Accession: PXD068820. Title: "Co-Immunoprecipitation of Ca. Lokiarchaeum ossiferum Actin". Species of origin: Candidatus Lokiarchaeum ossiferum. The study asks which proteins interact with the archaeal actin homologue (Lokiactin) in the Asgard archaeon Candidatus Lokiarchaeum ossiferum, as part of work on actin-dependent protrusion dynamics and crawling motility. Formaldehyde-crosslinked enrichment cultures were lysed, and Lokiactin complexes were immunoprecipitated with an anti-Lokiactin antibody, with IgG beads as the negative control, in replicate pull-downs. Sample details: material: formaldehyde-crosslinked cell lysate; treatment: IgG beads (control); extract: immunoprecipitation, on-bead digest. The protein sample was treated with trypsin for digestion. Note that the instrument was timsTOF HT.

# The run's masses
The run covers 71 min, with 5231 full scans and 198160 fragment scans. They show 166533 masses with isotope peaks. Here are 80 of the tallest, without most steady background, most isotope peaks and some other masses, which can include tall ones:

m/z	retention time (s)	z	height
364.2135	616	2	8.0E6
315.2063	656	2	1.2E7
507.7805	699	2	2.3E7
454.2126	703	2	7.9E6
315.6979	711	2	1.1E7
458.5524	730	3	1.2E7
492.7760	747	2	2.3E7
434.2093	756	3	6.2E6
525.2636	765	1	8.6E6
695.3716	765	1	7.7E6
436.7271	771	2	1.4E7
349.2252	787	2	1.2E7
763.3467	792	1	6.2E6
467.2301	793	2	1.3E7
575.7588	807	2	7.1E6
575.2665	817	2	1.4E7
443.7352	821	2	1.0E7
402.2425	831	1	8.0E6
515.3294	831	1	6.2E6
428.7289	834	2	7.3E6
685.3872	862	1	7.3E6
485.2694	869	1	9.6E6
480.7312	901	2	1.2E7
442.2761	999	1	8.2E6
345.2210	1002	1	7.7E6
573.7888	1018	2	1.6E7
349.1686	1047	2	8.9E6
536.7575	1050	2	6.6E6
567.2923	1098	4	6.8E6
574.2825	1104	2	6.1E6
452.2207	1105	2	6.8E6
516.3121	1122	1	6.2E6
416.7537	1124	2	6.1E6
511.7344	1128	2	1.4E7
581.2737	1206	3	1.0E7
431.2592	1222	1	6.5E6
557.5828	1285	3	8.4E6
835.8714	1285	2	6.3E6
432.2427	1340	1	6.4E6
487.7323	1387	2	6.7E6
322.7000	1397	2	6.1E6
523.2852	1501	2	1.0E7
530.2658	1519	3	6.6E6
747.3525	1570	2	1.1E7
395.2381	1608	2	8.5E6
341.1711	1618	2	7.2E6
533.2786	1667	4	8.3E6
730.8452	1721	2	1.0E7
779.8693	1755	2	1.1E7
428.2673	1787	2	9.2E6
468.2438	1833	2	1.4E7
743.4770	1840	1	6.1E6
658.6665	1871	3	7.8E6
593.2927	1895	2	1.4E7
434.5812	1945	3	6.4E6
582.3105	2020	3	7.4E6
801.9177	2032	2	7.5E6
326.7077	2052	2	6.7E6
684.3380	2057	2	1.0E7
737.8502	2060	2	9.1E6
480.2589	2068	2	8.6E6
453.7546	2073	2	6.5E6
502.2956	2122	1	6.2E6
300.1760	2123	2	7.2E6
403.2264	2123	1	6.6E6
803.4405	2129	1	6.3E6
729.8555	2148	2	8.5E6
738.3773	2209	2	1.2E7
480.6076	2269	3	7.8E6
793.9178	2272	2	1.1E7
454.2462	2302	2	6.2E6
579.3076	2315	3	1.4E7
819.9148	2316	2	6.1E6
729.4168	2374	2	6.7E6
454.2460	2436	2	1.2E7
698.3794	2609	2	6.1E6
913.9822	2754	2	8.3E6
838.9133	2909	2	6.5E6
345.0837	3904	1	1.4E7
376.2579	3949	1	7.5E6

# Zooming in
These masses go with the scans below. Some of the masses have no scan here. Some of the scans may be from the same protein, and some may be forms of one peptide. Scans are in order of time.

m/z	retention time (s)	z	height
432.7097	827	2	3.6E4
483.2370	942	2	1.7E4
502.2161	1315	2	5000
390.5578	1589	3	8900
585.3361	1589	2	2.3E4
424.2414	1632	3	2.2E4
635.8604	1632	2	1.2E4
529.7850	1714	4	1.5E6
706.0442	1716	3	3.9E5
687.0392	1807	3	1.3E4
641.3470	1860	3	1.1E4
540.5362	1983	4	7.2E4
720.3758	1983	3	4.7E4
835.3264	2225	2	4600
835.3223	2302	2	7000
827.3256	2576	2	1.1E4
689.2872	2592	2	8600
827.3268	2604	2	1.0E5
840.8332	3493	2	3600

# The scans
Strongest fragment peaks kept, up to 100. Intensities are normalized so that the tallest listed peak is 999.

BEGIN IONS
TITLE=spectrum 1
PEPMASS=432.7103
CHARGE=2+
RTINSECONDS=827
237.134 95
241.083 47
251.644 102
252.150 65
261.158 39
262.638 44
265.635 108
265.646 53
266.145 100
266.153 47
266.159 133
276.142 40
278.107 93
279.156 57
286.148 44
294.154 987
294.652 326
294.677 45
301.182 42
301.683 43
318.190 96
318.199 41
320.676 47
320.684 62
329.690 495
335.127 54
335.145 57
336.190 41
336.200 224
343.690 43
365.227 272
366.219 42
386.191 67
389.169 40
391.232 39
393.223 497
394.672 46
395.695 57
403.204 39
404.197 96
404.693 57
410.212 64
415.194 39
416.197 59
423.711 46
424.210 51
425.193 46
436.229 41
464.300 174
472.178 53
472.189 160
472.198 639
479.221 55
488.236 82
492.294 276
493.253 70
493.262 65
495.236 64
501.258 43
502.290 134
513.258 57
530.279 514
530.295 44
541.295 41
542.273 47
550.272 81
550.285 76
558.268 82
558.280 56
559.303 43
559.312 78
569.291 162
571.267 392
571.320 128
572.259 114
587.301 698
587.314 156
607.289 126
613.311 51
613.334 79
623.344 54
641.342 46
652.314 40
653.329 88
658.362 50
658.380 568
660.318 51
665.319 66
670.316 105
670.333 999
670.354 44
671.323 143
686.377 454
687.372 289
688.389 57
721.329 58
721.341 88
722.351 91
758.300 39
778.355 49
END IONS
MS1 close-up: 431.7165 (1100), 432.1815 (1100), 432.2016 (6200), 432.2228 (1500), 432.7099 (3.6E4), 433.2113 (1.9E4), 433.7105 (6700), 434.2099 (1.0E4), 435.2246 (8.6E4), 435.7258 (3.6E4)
Candidate: GHVVHGVC(cam) 99%
Protein: Glutamate dehydrogenase (NEF87_004432, A0ABY6HZ48)
Marked peaks: y_3 at 335.145; y_4 at 472.198; y_5 at 571.267; y_6 at 670.333; y_7(2+) at 404.197; b_3 at 294.154; b_4 at 393.223; b_5 at 530.279; b_5(2+) at 265.646; b_6 at 587.301; b_7 at 686.377; b_7(2+) at 343.690; b_3-H2O at 276.142; b_6-H2O at 569.291; a_3 at 266.159; a_4 at 365.227; a_5 at 502.290; a_6 at 559.312; a_7 at 658.380; parent-H2O(2+) at 423.711; internal HV at 237.134; internal HVV at 336.200

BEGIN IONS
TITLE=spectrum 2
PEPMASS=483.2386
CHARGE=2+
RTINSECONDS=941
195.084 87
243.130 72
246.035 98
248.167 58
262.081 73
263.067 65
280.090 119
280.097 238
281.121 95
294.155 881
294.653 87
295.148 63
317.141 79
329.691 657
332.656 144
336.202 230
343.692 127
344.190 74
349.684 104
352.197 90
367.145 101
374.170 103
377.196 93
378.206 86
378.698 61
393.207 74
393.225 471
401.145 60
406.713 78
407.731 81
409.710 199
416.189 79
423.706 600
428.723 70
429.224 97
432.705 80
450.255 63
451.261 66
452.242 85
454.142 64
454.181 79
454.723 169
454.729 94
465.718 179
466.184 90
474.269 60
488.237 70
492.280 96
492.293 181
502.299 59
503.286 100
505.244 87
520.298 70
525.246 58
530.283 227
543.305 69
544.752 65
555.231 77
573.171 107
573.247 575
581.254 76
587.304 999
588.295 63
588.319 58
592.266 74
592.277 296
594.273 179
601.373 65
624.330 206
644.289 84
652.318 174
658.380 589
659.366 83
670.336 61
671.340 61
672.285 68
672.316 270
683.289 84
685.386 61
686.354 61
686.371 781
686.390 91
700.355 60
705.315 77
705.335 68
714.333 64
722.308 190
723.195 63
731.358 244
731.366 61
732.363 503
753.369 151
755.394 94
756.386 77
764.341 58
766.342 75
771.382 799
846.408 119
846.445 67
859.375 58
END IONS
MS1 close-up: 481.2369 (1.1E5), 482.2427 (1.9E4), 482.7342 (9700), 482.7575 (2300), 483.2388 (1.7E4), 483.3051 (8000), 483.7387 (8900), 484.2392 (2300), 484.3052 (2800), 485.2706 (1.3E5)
Relative to scan 1, the neutral mass is about 101.06 Da heavier. Shared peaks include that scan's b_3, b_4, b_5, b_6, b_7 and b_7(2+). Shifted by that mass, divided by the ion's charge: that scan's y_4 to 573.247 (y_5 here), y_5 to 672.316 (y_6 here), y_6 to 771.382 (y_7 here), y_7(2+) to 454.723 (y_8(2+) here).
Candidate: GHVVHGVC(cam)T 99%
Protein: Glutamate dehydrogenase (NEF87_004432, A0ABY6HZ48)
Marked peaks: y_2 at 280.097; y_5 at 573.247; y_6 at 672.316; y_7 at 771.382; y_8(2+) at 454.723; b_3 at 294.155; b_4 at 393.225; b_5 at 530.283; b_6 at 587.304; b_7 at 686.371; b_7(2+) at 343.692; b_8 at 846.408; b_8(2+) at 423.706; y_2-H2O at 262.081; y_5-H2O at 555.231; y_7-H2O at 753.369; y_7-H2O(2+) at 377.196; a_7 at 658.380; internal HVV at 336.202

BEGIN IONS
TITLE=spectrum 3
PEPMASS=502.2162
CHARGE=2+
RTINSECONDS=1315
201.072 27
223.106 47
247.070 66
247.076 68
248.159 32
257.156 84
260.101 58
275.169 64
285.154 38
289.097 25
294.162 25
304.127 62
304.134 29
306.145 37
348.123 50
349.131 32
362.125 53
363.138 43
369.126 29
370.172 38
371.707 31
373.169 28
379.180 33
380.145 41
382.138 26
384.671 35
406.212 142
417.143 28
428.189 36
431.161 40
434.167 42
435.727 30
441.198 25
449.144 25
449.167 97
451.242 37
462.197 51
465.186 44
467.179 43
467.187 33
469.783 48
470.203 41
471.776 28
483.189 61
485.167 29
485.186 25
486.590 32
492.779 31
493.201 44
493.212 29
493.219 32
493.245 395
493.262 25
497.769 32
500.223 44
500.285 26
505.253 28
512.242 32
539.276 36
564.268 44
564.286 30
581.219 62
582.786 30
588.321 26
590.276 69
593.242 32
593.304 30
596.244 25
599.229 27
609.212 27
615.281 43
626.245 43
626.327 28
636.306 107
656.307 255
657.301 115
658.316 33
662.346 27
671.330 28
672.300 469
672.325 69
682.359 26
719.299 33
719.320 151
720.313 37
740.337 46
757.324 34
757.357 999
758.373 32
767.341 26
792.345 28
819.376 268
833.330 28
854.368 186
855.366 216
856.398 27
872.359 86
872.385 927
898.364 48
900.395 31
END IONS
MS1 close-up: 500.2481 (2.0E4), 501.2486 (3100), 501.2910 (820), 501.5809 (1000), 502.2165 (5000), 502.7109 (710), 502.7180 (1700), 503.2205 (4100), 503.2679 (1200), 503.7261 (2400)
Candidate: MDTYSMQK 99%
Protein: Glutamate dehydrogenase (NEF87_004432, A0ABY6HZ48)
Marked peaks: y_2 at 275.169; y_3 at 406.212; y_4 at 493.245; y_5 at 656.307; y_6 at 757.357; y_6(2+) at 379.180; y_7 at 872.385; b_2 at 247.076; b_3 at 348.123; y_6-NH3 at 740.337; y_6-H2O(2+) at 370.172; y_7-H2O at 854.368; y_7-NH3 at 855.366; parent-H2O(2+) at 493.212; internal DTY at 380.145; internal DTYS at 467.179; internal TYSM at 483.189

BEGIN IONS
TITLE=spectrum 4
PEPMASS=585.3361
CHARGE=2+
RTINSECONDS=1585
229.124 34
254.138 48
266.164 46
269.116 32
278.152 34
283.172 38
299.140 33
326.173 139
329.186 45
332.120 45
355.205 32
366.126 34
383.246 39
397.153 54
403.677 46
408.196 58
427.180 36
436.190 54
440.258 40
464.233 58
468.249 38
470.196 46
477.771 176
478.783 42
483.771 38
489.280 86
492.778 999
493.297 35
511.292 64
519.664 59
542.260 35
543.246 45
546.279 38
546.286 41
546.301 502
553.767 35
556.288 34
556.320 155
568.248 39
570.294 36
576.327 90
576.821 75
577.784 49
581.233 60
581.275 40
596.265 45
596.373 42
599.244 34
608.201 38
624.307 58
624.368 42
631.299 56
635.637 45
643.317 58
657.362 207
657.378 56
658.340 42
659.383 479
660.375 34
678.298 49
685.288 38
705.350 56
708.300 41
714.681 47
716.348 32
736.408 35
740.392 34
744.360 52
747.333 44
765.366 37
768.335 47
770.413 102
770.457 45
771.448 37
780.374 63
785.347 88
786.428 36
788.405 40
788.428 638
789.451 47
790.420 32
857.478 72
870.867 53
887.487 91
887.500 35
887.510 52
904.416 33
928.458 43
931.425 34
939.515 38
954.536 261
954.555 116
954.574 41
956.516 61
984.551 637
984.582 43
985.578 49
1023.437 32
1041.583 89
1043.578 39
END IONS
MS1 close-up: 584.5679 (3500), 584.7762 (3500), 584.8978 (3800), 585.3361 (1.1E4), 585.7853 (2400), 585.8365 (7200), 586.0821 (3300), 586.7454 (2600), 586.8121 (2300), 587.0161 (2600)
Candidate: GKPVEIGGSLGR 99%
Protein: Glutamate dehydrogenase (NEF87_004432, A0ABY6HZ48)
Marked peaks: y_5 at 489.280; y_6 at 546.301; y_7 at 659.383; y_8 at 788.428; y_9 at 887.500; y_10 at 984.551; y_10(2+) at 492.778; b_3 at 283.172; b_5 at 511.292; b_6 at 624.368; y_8-H2O at 770.413; y_10-H2O(2+) at 483.771; parent-H2O(2+) at 576.327; parent-NH3(2+) at 576.821; internal PVE at 326.173

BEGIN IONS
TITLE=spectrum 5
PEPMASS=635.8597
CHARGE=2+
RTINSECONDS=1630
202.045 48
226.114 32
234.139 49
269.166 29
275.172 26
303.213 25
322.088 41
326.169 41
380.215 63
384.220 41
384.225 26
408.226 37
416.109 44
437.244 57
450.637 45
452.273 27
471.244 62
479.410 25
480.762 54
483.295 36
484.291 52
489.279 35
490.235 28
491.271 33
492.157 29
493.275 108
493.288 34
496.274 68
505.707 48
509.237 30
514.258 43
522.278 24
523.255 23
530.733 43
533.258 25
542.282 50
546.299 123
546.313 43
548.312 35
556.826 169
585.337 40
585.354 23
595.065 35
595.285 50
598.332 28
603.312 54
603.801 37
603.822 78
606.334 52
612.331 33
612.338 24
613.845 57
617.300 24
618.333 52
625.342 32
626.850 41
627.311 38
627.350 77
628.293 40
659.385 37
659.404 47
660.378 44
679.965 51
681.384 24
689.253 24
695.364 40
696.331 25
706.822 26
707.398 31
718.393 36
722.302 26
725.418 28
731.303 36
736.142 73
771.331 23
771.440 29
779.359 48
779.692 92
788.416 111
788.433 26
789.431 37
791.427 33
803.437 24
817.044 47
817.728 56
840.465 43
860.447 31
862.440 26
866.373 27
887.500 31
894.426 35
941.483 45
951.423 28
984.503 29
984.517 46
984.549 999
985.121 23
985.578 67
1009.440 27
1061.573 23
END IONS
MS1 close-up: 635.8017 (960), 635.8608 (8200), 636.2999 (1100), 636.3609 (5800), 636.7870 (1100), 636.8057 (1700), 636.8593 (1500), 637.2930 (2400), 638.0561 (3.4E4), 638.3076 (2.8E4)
Relative to scan 4, this peptide measures about 101.05 Da heavier. Shared peaks include scan 4's y_5, y_6, y_7, y_8, y_9 and y_10. Shifted by that mass: scan 4's b_3 to 384.225 (b_4 here), b_5 to 612.338 (b_6 here), b_6 to 725.418 (b_7 here).
Candidate: TGKPVEIGGSLGR 99%
Protein: Glutamate dehydrogenase (NEF87_004432, A0ABY6HZ48)
Marked peaks: y_5 at 489.279; y_6 at 546.299; y_7 at 659.385; y_8 at 788.433; y_9 at 887.500; y_10 at 984.549; y_11(2+) at 556.826; y_12(2+) at 585.337; b_4 at 384.225; b_5 at 483.295; b_6 at 612.338; b_7 at 725.418; y_11-NH3(2+) at 548.312; parent-H2O(2+) at 626.850; parent-NH3(2+) at 627.350; internal PVE at 326.169

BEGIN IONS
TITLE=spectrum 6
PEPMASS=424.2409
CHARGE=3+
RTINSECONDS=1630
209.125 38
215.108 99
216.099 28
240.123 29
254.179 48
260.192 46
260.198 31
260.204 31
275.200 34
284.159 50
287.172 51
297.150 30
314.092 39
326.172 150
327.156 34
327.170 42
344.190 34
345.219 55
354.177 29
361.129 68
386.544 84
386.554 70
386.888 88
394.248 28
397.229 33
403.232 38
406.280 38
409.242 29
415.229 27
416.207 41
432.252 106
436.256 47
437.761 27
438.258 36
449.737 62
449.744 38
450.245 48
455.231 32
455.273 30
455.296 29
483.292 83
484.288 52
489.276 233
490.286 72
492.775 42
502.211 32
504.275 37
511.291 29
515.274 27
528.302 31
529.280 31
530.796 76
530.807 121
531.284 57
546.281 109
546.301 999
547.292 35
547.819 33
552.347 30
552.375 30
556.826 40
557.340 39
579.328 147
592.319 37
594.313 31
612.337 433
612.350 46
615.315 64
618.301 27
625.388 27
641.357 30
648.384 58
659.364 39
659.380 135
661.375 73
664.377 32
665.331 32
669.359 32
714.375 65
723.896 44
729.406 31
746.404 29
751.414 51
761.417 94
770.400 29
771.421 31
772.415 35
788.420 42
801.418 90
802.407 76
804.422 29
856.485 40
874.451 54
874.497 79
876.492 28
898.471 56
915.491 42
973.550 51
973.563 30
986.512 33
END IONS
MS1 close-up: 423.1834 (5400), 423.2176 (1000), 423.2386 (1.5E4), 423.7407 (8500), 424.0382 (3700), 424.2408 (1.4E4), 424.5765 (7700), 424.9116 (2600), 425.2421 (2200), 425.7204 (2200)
Same neutral mass as scan 5, in a different charge state and at about the same time. The peaks in common include scan 5's b_5, b_6, y_5, y_6, y_7, y_8 and y_11(2+).
Candidate: TGKPVEIGGSLGR 99%
Protein: Glutamate dehydrogenase (NEF87_004432, A0ABY6HZ48)
Marked peaks: y_3 at 345.219; y_4 at 432.252; y_5 at 489.276; y_6 at 546.301; y_7 at 659.380; y_8 at 788.420; y_10(2+) at 492.775; y_11(2+) at 556.826; b_3 at 287.172; b_5 at 483.292; b_6 at 612.337; y_4-NH3 at 415.229; y_6-NH3 at 529.280; y_8-H2O at 770.400; y_11-H2O(2+) at 547.819; b_6-H2O at 594.313; b_10-NH3(2+) at 455.231; b_11-H2O(2+) at 511.291; a_5 at 455.296; internal PVE at 326.172

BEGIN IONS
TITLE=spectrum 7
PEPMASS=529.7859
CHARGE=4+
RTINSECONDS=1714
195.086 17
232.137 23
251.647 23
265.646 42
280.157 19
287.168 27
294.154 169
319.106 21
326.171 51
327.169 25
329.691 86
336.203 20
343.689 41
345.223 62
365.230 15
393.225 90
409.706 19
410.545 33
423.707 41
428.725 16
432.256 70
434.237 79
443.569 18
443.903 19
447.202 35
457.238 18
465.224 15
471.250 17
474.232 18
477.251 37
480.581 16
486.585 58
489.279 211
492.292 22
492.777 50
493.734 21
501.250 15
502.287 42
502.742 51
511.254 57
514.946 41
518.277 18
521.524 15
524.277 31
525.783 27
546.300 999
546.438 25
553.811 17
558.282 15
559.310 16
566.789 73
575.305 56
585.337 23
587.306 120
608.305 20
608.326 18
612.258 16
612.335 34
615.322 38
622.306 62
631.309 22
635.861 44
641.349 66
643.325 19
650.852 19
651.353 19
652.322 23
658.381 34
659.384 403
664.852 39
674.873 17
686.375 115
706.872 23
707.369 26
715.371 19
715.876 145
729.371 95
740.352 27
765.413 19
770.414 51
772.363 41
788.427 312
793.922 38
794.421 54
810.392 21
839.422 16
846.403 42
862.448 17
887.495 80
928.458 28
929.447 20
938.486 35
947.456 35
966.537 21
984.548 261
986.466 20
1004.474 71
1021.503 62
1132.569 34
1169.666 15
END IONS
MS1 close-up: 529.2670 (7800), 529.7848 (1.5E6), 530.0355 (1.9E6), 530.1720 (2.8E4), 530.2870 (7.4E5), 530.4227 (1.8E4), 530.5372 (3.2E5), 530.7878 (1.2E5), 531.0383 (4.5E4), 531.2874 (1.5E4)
Compared with scan 5, the neutral mass is about 845.41 Da heavier. Recurring here: scan 5's y_5, y_6, y_7, y_8, y_9, y_10 and y_12(2+).
Candidate: GHVVHGVC(cam)TGKPVEIGGSLGR 98%
Protein: Glutamate dehydrogenase (NEF87_004432, A0ABY6HZ48)
Marked peaks: y_3 at 345.223; y_4 at 432.256; y_5 at 489.279; y_6 at 546.300; y_7 at 659.384; y_8 at 788.427; y_9 at 887.495; y_10 at 984.548; y_10(2+) at 492.777; y_12 at 1169.666; y_12(2+) at 585.337; y_13(2+) at 635.861; y_14(2+) at 715.876; y_15(2+) at 765.413; y_16(2+) at 793.922; y_17(2+) at 862.448; y_17(3+) at 575.305; y_18(3+) at 608.326; y_19(3+) at 641.349; b_2 at 195.086; b_3 at 294.154; b_4 at 393.225; b_5(2+) at 265.646; b_6 at 587.306; b_7 at 686.375; b_7(2+) at 343.689; b_8 at 846.403; b_8(2+) at 423.707; b_9 at 947.456; b_9(2+) at 474.232; b_10 at 1004.474; b_10(2+) at 502.742; b_11 at 1132.569; b_11(2+) at 566.789; b_12(3+) at 410.545; b_13(2+) at 664.852; b_13(3+) at 443.569; b_14(2+) at 729.371; b_14(3+) at 486.585; b_15(3+) at 524.277; y_8-H2O at 770.414; y_10-H2O at 966.537; y_14-H2O(2+) at 706.872; y_14-NH3(2+) at 707.369; b_9-H2O at 929.447; b_9-H2O(2+) at 465.224; b_10-H2O at 986.466; b_10-H2O(2+) at 493.734; a_4 at 365.230; a_6 at 559.310; a_7 at 658.381; internal C(cam)TG at 319.106; internal PVE at 326.171; internal HVV at 336.203; internal C(cam)TGK at 447.202; b_13(3+) isotope at 443.903; y_16(2+) isotope at 794.421

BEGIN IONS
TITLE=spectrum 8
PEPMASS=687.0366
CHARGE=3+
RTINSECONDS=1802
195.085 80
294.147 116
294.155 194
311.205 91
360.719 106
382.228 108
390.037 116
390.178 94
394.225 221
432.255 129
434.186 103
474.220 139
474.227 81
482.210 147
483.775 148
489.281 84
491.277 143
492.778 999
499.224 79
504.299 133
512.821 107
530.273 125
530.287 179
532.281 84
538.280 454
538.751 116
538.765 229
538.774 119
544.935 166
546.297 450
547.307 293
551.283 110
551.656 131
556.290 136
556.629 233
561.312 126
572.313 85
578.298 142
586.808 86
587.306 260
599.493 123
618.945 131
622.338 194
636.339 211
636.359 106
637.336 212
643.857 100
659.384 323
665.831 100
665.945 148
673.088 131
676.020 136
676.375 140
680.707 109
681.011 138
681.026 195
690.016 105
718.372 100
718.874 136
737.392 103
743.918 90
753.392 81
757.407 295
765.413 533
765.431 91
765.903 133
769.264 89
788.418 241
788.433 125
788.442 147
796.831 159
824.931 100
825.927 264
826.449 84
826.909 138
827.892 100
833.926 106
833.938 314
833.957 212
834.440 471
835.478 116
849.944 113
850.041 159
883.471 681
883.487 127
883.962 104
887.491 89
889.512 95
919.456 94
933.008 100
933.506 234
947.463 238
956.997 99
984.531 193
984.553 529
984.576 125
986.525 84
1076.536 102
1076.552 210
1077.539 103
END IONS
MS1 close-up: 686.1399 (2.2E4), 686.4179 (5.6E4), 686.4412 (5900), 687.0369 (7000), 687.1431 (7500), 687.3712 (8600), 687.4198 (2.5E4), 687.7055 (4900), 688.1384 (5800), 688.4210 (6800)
Against scan 7, the neutral mass is about 57.03 Da lighter. Recurring here: that scan's y_4, y_5, y_6, y_7, y_8, y_9, y_10 and y_10(2+). Moved by the same mass, divided by the ion's charge: scan 7's b_10 to 947.463, b_10(2+) to 474.227, b_11(2+) to 538.280, b_13(2+) to 636.339, y_16(2+) to 765.413.
Candidate: GHVVHGVCTGKPVEIGGSLGR 99%
Protein: Glutamate dehydrogenase (NEF87_004432, A0ABY6HZ48)
Marked peaks: y_4 at 432.255; y_5 at 489.281; y_6 at 546.297; y_7 at 659.384; y_8 at 788.433; y_9 at 887.491; y_10 at 984.553; y_10(2+) at 492.778; y_16(2+) at 765.413; y_17(2+) at 833.938; y_18(2+) at 883.471; y_19(2+) at 933.008; y_19(3+) at 622.338; b_2 at 195.085; b_3 at 294.155; b_5 at 530.287; b_6 at 587.306; b_10 at 947.463; b_10(2+) at 474.227; b_11(2+) at 538.280; b_12(2+) at 586.808; b_13(2+) at 636.339; b_15(2+) at 757.407; y_10-H2O(2+) at 483.775; y_17-H2O(2+) at 824.931; b_12-NH3(2+) at 578.298; a_10 at 919.456; parent-H2O(3+) at 681.026; internal CTGK at 390.178; y_17(2+) isotope at 834.440

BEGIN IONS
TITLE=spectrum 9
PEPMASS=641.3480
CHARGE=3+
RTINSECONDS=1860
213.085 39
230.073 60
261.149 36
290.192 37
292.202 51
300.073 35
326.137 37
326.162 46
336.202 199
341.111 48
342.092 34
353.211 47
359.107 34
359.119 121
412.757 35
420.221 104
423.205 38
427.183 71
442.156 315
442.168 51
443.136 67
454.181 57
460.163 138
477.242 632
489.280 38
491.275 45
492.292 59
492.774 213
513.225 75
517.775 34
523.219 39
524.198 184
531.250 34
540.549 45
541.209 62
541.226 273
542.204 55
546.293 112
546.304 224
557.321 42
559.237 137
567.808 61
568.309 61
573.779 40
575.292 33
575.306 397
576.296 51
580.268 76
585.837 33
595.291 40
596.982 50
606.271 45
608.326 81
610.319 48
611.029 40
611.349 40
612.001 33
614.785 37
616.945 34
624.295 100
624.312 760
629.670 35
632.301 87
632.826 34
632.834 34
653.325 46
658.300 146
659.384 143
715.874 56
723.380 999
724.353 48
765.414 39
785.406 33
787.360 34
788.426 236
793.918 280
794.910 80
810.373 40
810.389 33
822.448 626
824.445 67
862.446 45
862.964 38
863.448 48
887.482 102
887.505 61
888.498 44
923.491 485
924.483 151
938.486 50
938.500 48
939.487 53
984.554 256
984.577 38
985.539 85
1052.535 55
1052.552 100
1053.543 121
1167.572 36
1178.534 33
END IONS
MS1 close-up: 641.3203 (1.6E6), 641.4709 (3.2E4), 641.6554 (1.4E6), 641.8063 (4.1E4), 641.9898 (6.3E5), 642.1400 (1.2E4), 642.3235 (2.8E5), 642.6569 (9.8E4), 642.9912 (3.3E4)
Against scan 8, this peptide measures about 137.07 Da lighter. The peaks in common include that scan's y_5, y_6, y_7, y_8, y_9, y_10 and y_10(2+). Shifted by that mass, divided by the ion's charge: scan 8's b_10 to 810.389 (b_8 here), b_13(2+) to 567.808 (b_11(2+) here), y_17(2+) to 765.414 (y_15(2+) here).
Candidate: VVHGVC(cam)TGKPVEIGGSLGR 99%
Protein: Glutamate dehydrogenase (NEF87_004432, A0ABY6HZ48)
Marked peaks: y_5 at 489.280; y_6 at 546.304; y_7 at 659.384; y_8 at 788.426; y_9 at 887.505; y_10 at 984.554; y_10(2+) at 492.774; y_14(2+) at 715.874; y_15(2+) at 765.414; y_16(2+) at 793.918; y_17(2+) at 862.446; y_17(3+) at 575.306; y_18(3+) at 608.326; b_3 at 336.202; b_5 at 492.292; b_8 at 810.389; b_9 at 938.486; b_11(2+) at 567.808; y_16-NH3(2+) at 785.406; b_11(2+) isotope at 568.309; b_9 isotope at 939.487

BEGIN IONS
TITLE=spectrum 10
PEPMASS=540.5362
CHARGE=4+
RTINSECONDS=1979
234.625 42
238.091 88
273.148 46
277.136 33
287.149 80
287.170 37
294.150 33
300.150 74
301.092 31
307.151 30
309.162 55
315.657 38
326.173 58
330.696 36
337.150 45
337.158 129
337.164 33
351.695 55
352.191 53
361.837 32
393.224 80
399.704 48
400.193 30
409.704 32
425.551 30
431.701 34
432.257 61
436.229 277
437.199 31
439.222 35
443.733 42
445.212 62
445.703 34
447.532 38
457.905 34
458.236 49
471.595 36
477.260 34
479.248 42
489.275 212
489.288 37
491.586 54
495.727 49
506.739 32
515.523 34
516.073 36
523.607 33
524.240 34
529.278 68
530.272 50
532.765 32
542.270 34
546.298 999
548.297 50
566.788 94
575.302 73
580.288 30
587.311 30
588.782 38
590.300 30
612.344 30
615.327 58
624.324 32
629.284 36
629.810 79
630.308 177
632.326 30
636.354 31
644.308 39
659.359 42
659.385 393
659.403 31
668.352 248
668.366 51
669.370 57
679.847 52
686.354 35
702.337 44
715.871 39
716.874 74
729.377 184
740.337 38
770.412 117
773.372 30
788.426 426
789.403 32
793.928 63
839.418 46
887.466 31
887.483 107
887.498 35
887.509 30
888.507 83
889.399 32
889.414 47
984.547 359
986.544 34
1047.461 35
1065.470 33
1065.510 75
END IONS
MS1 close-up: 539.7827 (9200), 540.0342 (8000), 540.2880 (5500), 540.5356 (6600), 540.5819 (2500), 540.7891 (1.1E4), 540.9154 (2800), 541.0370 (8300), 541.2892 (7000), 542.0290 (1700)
Against scan 7, the neutral mass is about 43.00 Da heavier. The peaks in common include that scan's y_6, y_7, y_8, y_9, y_10, y_14(2+), y_16(2+) and y_17(3+). Shifted by that mass, divided by the ion's charge: scan 7's b_2 to 238.091, b_3 to 337.164, b_4 to 436.229, b_5(2+) to 287.149, b_6 to 630.308.
Candidate: (carb)-GHVVHGVC(cam)TGKPVEIGGSLGR 90%
Protein: Glutamate dehydrogenase (NEF87_004432, A0ABY6HZ48)
Marked peaks: y_4 at 432.257; y_5 at 489.275; y_6 at 546.298; y_7 at 659.385; y_8 at 788.426; y_9 at 887.498; y_10 at 984.547; y_14(2+) at 715.871; y_16(2+) at 793.928; y_17(3+) at 575.302; y_20(4+) at 515.523; b_2 at 238.091; b_3 at 337.164; b_4 at 436.229; b_5(2+) at 287.149; b_6 at 630.308; b_6(2+) at 315.657; b_7 at 729.377; b_8 at 889.414; b_8(2+) at 445.212; b_9(2+) at 495.727; b_10 at 1047.461; b_10(2+) at 524.240; b_13(2+) at 686.354; b_13(3+) at 457.905; y_6-NH3 at 529.278; y_8-H2O at 770.412; a_3 at 309.162; internal TGK at 287.170; internal PVE at 326.173; internal VVHG at 393.224; b_13(3+) isotope at 458.236

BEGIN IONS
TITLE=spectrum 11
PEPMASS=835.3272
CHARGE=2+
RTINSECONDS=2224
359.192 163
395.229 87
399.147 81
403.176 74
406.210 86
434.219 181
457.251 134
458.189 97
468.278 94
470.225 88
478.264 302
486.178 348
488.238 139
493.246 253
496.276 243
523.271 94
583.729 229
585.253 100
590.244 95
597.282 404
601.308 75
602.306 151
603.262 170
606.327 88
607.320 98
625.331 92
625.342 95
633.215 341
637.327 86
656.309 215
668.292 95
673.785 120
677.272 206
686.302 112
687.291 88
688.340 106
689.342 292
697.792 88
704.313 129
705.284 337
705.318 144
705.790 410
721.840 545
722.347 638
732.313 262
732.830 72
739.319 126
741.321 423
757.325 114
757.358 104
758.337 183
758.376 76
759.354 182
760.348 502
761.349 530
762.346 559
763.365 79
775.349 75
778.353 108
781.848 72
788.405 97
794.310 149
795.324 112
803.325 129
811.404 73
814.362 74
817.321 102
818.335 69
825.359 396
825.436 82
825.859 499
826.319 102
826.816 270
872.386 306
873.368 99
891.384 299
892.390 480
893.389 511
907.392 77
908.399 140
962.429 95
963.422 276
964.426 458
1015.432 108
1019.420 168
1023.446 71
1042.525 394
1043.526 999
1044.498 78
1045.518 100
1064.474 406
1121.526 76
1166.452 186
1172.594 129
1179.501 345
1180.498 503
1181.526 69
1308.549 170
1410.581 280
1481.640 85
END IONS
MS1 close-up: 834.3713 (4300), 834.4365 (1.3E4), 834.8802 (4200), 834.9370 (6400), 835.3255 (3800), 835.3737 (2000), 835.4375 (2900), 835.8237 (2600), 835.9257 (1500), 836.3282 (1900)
Against scan 3, the neutral mass is about 666.22 Da heavier. The peaks in common include scan 3's y_3, y_4, y_5, y_6 and y_7.
Candidate: EMGWM(ox)M(ox)DTYSMQK 90%
Protein: Glutamate dehydrogenase (NEF87_004432, A0ABY6HZ48)
Marked peaks: y_3 at 406.210; y_4 at 493.246; y_5 at 656.309; y_6 at 757.358; y_7 at 872.386; y_8 at 1019.420; y_9 at 1166.452; y_9(2+) at 583.729; y_11(2+) at 705.284; b_4-H2O at 486.178; b_5-H2O at 633.215; parent-CH4SO(2+) at 803.325; parent-H2O(2+) at 826.319; parent-NH3(2+) at 826.816; y_11(2+) isotope at 705.790

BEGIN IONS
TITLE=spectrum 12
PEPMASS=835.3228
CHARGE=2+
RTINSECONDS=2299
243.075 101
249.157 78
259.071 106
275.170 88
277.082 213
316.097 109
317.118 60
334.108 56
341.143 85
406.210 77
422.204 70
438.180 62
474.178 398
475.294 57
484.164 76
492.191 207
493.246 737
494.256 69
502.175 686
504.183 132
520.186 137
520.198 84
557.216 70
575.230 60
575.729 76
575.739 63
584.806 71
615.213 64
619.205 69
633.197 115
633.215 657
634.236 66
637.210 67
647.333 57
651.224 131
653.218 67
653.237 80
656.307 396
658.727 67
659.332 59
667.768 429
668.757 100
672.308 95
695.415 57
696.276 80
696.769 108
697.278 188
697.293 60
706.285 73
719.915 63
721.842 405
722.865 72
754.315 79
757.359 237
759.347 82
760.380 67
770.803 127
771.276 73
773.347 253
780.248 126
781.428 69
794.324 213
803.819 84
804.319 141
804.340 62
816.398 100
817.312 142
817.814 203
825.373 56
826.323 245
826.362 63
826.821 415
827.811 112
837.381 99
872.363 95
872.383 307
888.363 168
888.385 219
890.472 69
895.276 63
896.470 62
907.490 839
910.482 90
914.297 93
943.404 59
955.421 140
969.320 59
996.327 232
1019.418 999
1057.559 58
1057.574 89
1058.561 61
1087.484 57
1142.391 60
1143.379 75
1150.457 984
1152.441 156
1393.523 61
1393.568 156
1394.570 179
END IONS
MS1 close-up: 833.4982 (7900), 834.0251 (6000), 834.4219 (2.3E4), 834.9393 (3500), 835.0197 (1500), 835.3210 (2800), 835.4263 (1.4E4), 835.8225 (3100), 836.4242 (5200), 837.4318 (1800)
The same precursor as scan 11. A modification may sit on another residue here, which would move the fragments between the two sites. The peaks in common include that scan's y_3, y_4, y_5, y_6, y_7 and y_8.
Candidate: EM(ox)GWMM(ox)DTYSMQK 99%
Protein: Glutamate dehydrogenase (NEF87_004432, A0ABY6HZ48)
Marked peaks: y_2 at 275.170; y_3 at 406.210; y_4 at 493.246; y_5 at 656.307; y_6 at 757.359; y_7 at 872.383; y_8 at 1019.418; y_9 at 1150.457; y_9(2+) at 575.729; y_11 at 1393.568; y_11(2+) at 697.278; y_12(2+) at 770.803; b_2 at 277.082; b_3 at 334.108; b_4 at 520.186; b_5 at 651.224; y_8-CH4SO at 955.421; b_2-H2O at 259.071; b_3-H2O at 316.097; b_4-H2O at 502.175; b_5-H2O at 633.215; b_6-H2O at 780.248; b_7-H2O at 895.276; b_8-H2O at 996.327; a_4 at 492.191; parent-H2O(2+) at 826.323; parent-NH3(2+) at 826.821; y_11 isotope at 1394.570

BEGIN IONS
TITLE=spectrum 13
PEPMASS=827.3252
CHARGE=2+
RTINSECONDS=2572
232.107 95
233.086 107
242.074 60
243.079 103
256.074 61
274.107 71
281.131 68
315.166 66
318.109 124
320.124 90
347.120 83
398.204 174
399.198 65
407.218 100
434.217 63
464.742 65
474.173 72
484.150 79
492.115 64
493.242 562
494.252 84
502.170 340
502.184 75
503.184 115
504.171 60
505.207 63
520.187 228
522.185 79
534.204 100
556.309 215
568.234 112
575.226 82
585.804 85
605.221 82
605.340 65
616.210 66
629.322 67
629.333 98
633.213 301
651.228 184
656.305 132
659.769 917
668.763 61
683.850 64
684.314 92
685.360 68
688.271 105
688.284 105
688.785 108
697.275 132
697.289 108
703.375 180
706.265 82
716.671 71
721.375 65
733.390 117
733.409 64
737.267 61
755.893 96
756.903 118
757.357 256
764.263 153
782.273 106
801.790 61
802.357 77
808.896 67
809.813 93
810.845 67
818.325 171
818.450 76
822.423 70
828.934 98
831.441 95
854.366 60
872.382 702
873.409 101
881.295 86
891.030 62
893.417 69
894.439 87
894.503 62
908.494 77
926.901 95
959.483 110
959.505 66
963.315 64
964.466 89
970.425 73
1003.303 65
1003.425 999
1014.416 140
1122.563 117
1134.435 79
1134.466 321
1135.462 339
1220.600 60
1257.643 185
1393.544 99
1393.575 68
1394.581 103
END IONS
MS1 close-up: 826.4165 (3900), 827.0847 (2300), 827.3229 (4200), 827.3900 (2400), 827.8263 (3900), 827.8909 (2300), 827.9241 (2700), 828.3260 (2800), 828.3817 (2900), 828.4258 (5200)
Against scan 12, the neutral mass is about 16.00 Da lighter. The peaks in common include that scan's b_4, b_5, y_4, y_5, y_6, y_7, y_11 and y_11(2+). Shifted by that mass: that scan's b_3 to 318.109, y_8 to 1003.425, y_9 to 1134.466.
Candidate: EMGW(ox)MMDTYSMQK 55%; else EM(ox)GWMMDTYSMQK 40%
Positional isomers that this scan does not fully resolve.
Protein: Glutamate dehydrogenase (NEF87_004432, A0ABY6HZ48)
Marked peaks for the first candidate: y_4 at 493.242; y_5 at 656.305; y_6 at 757.357; y_7 at 872.382; y_8 at 1003.425; y_9 at 1134.466; y_10(2+) at 668.763; y_11 at 1393.544; y_11(2+) at 697.289; b_3 at 318.109; b_4 at 520.187; b_5 at 651.228; b_6 at 782.273; y_7-H2O at 854.366; y_10-H2O(2+) at 659.769; y_11-H2O(2+) at 688.284; b_2-H2O at 243.079; b_4-H2O at 502.170; b_5-H2O at 633.213; b_6-H2O at 764.263; parent-H2O(2+) at 818.325; internal MGW(ox)M at 522.185; y_11-H2O(2+) isotope at 688.785; y_9 isotope at 1135.462

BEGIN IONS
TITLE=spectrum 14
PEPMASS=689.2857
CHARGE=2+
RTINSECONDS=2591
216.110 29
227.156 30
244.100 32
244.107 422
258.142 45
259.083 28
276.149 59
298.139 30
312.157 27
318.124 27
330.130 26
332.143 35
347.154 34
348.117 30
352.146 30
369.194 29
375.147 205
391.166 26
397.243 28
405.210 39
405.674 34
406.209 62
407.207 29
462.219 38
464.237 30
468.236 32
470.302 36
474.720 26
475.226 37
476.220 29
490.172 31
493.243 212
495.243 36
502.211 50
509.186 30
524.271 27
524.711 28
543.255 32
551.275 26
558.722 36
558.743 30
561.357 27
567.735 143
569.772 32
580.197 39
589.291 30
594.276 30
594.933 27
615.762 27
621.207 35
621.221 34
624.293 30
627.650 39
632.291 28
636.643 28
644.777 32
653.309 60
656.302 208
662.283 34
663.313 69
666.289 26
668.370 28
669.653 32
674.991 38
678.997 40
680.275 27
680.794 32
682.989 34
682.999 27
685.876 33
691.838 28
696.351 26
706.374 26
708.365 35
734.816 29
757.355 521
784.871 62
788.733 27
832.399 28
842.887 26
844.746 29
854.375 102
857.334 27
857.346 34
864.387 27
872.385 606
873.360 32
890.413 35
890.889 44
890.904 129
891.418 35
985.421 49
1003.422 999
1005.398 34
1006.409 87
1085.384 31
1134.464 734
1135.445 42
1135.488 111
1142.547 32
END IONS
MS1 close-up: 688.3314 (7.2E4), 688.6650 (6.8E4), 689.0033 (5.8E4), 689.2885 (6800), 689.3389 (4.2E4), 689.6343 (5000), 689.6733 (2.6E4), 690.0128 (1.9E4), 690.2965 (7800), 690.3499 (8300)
Relative to scan 3, this peptide measures about 374.14 Da heavier. Shared peaks include scan 3's y_3, y_4, y_5, y_6 and y_7. Moved by the same mass: scan 3's b_2 to 621.221 (b_5 here).
Candidate: GWMMDTYSMQK 99%
Protein: Glutamate dehydrogenase (NEF87_004432, A0ABY6HZ48)
Marked peaks: y_3 at 406.209; y_4 at 493.243; y_5 at 656.302; y_6 at 757.355; y_7 at 872.385; y_8 at 1003.422; y_8(2+) at 502.211; y_9 at 1134.464; y_9(2+) at 567.735; b_2 at 244.107; b_3 at 375.147; b_5 at 621.221; y_2-NH3 at 258.142; y_4-H2O at 475.226; y_4-NH3 at 476.220; y_7-H2O at 854.375; y_8-H2O at 985.421; y_9-H2O(2+) at 558.722; b_9-H2O at 1085.384; a_2 at 216.110; a_3 at 347.154; parent-H2O(2+) at 680.275

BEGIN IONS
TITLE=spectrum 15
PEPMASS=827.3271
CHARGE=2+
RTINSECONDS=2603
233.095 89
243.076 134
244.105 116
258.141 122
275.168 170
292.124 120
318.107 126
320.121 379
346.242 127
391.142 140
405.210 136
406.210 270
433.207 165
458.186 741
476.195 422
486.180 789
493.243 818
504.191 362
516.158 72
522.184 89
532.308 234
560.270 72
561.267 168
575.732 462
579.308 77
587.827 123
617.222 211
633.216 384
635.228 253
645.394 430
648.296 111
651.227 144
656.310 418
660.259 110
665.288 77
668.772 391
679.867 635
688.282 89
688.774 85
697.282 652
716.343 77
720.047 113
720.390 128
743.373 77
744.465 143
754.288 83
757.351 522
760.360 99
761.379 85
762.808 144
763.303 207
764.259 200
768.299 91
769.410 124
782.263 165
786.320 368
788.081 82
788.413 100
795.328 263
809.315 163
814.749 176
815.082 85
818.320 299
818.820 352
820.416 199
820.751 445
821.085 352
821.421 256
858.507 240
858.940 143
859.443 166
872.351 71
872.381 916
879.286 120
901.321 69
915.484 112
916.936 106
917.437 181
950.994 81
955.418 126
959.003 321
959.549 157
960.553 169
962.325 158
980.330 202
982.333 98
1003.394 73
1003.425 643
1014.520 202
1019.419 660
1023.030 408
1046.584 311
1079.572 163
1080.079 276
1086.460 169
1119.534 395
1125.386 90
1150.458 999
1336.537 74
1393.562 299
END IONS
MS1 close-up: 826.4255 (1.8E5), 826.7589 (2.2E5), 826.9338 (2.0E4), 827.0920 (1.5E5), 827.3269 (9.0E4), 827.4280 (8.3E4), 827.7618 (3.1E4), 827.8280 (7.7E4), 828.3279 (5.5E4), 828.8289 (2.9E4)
Compared with scan 12, the neutral mass is about 15.99 Da lighter. Recurring here: scan 12's y_4, y_5, y_6, y_7, y_9, y_9(2+), y_11 and y_11(2+). Moved by the same mass, divided by the ion's charge: scan 12's b_3 to 318.107, b_4 to 504.191, y_8 to 1003.425, y_12(2+) to 762.808.
Candidate: EMGWM(ox)MDTYSMQK 50%; else EMGWMM(ox)DTYSMQK 45%
Positional isomers that this scan does not fully resolve.
Protein: Glutamate dehydrogenase (NEF87_004432, A0ABY6HZ48)
Marked peaks for the first candidate: y_2 at 275.168; y_3 at 406.210; y_4 at 493.243; y_5 at 656.310; y_6 at 757.351; y_7 at 872.381; y_8 at 1003.425; y_9 at 1150.458; y_9(2+) at 575.732; y_10 at 1336.537; y_10(2+) at 668.772; y_11 at 1393.562; y_11(2+) at 697.282; y_12(2+) at 762.808; b_3 at 318.107; b_4 at 504.191; b_5 at 651.227; b_6 at 782.263; y_2-NH3 at 258.141; y_9-CH4SO at 1086.460; y_10-NH3(2+) at 660.259; y_11-CH4SO(2+) at 665.288; y_11-H2O(2+) at 688.282; y_11-NH3(2+) at 688.774; y_12-NH3(2+) at 754.288; b_2-H2O at 243.076; b_4-H2O at 486.180; b_5-H2O at 633.216; b_6-H2O at 764.259; b_7-H2O at 879.286; b_8-H2O at 980.330; a_2 at 233.095; a_4 at 476.195; parent-CH4SO(2+) at 795.328; parent-H2O(2+) at 818.320; parent-NH3(2+) at 818.820; internal GWM(ox) at 391.142; internal MGWM(ox) at 522.184; y_12(2+) isotope at 763.303

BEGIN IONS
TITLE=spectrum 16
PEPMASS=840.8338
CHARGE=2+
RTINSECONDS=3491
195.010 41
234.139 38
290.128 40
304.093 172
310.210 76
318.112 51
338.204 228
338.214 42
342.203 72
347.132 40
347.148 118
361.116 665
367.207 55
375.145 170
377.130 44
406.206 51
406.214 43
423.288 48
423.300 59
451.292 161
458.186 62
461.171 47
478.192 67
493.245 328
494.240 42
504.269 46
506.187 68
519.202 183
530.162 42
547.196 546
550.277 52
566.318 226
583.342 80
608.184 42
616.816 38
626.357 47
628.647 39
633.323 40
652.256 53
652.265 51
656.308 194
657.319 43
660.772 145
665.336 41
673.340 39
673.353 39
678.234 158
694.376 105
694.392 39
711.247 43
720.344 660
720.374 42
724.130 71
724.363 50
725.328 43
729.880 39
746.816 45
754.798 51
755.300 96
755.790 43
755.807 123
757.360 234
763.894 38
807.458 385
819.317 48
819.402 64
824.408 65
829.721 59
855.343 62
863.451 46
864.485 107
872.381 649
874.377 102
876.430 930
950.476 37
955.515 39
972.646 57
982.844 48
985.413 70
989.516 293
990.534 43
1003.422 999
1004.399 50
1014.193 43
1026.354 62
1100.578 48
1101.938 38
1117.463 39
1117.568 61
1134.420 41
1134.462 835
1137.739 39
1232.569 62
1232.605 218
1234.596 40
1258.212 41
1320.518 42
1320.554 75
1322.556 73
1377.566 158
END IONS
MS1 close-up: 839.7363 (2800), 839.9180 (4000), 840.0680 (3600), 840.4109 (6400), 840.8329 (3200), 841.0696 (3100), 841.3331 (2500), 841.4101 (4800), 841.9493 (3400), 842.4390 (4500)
Compared with scan 11, this peptide measures about 11.01 Da heavier. Recurring here: that scan's y_3, y_4, y_5, y_6 and y_7.
Candidate: (carb)-EMGWMMDTYSMQK 90%
Protein: Glutamate dehydrogenase (NEF87_004432, A0ABY6HZ48)
Marked peaks: y_3 at 406.214; y_4 at 493.245; y_5 at 656.308; y_6 at 757.360; y_7 at 872.381; y_8 at 1003.422; y_9 at 1134.462; y_10 at 1320.554; y_10(2+) at 660.772; y_11 at 1377.566; y_12(2+) at 754.798; b_2 at 304.093; b_3 at 361.116; b_4 at 547.196; b_5 at 678.234; y_7-NH3 at 855.343; y_8-H2O at 985.413; y_10-NH3(2+) at 652.265; a_4 at 519.202; internal MGWM at 506.187

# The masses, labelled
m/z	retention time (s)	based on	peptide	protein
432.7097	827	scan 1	GHVVHGVC(cam)	Glutamate dehydrogenase (A0ABY6HZ48)
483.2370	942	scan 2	GHVVHGVC(cam)T	Glutamate dehydrogenase (A0ABY6HZ48)
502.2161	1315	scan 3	MDTYSMQK	Glutamate dehydrogenase (A0ABY6HZ48)
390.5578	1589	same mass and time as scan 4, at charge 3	GKPVEIGGSLGR	Glutamate dehydrogenase (A0ABY6HZ48)
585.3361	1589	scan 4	GKPVEIGGSLGR	Glutamate dehydrogenase (A0ABY6HZ48)
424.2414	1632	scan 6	TGKPVEIGGSLGR	Glutamate dehydrogenase (A0ABY6HZ48)
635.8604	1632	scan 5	TGKPVEIGGSLGR	Glutamate dehydrogenase (A0ABY6HZ48)
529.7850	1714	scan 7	GHVVHGVC(cam)TGKPVEIGGSLGR	Glutamate dehydrogenase (A0ABY6HZ48)
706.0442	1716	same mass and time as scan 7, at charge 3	GHVVHGVC(cam)TGKPVEIGGSLGR	Glutamate dehydrogenase (A0ABY6HZ48)
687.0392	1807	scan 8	GHVVHGVCTGKPVEIGGSLGR	Glutamate dehydrogenase (A0ABY6HZ48)
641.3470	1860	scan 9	VVHGVC(cam)TGKPVEIGGSLGR	Glutamate dehydrogenase (A0ABY6HZ48)
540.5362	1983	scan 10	(carb)-GHVVHGVC(cam)TGKPVEIGGSLGR	Glutamate dehydrogenase (A0ABY6HZ48)
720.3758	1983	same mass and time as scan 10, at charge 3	(carb)-GHVVHGVC(cam)TGKPVEIGGSLGR	Glutamate dehydrogenase (A0ABY6HZ48)
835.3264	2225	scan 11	EMGWM(ox)M(ox)DTYSMQK	Glutamate dehydrogenase (A0ABY6HZ48)
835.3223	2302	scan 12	EM(ox)GWMM(ox)DTYSMQK	Glutamate dehydrogenase (A0ABY6HZ48)
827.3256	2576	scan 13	EMGW(ox)MMDTYSMQK (site uncertain)	Glutamate dehydrogenase (A0ABY6HZ48)
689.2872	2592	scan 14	GWMMDTYSMQK	Glutamate dehydrogenase (A0ABY6HZ48)
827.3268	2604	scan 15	EMGWM(ox)MDTYSMQK (site uncertain)	Glutamate dehydrogenase (A0ABY6HZ48)
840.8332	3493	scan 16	(carb)-EMGWMMDTYSMQK	Glutamate dehydrogenase (A0ABY6HZ48)

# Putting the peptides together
- Scans 1, 2, 3, 4, 5, 6, 7, 8, 9, 10, 11, 12, 13, 14, 15 and 16: 9 peptides of Glutamate dehydrogenase (NEF87_004432, A0ABY6HZ48). These scans cover residues 153-186 of its 418 residues.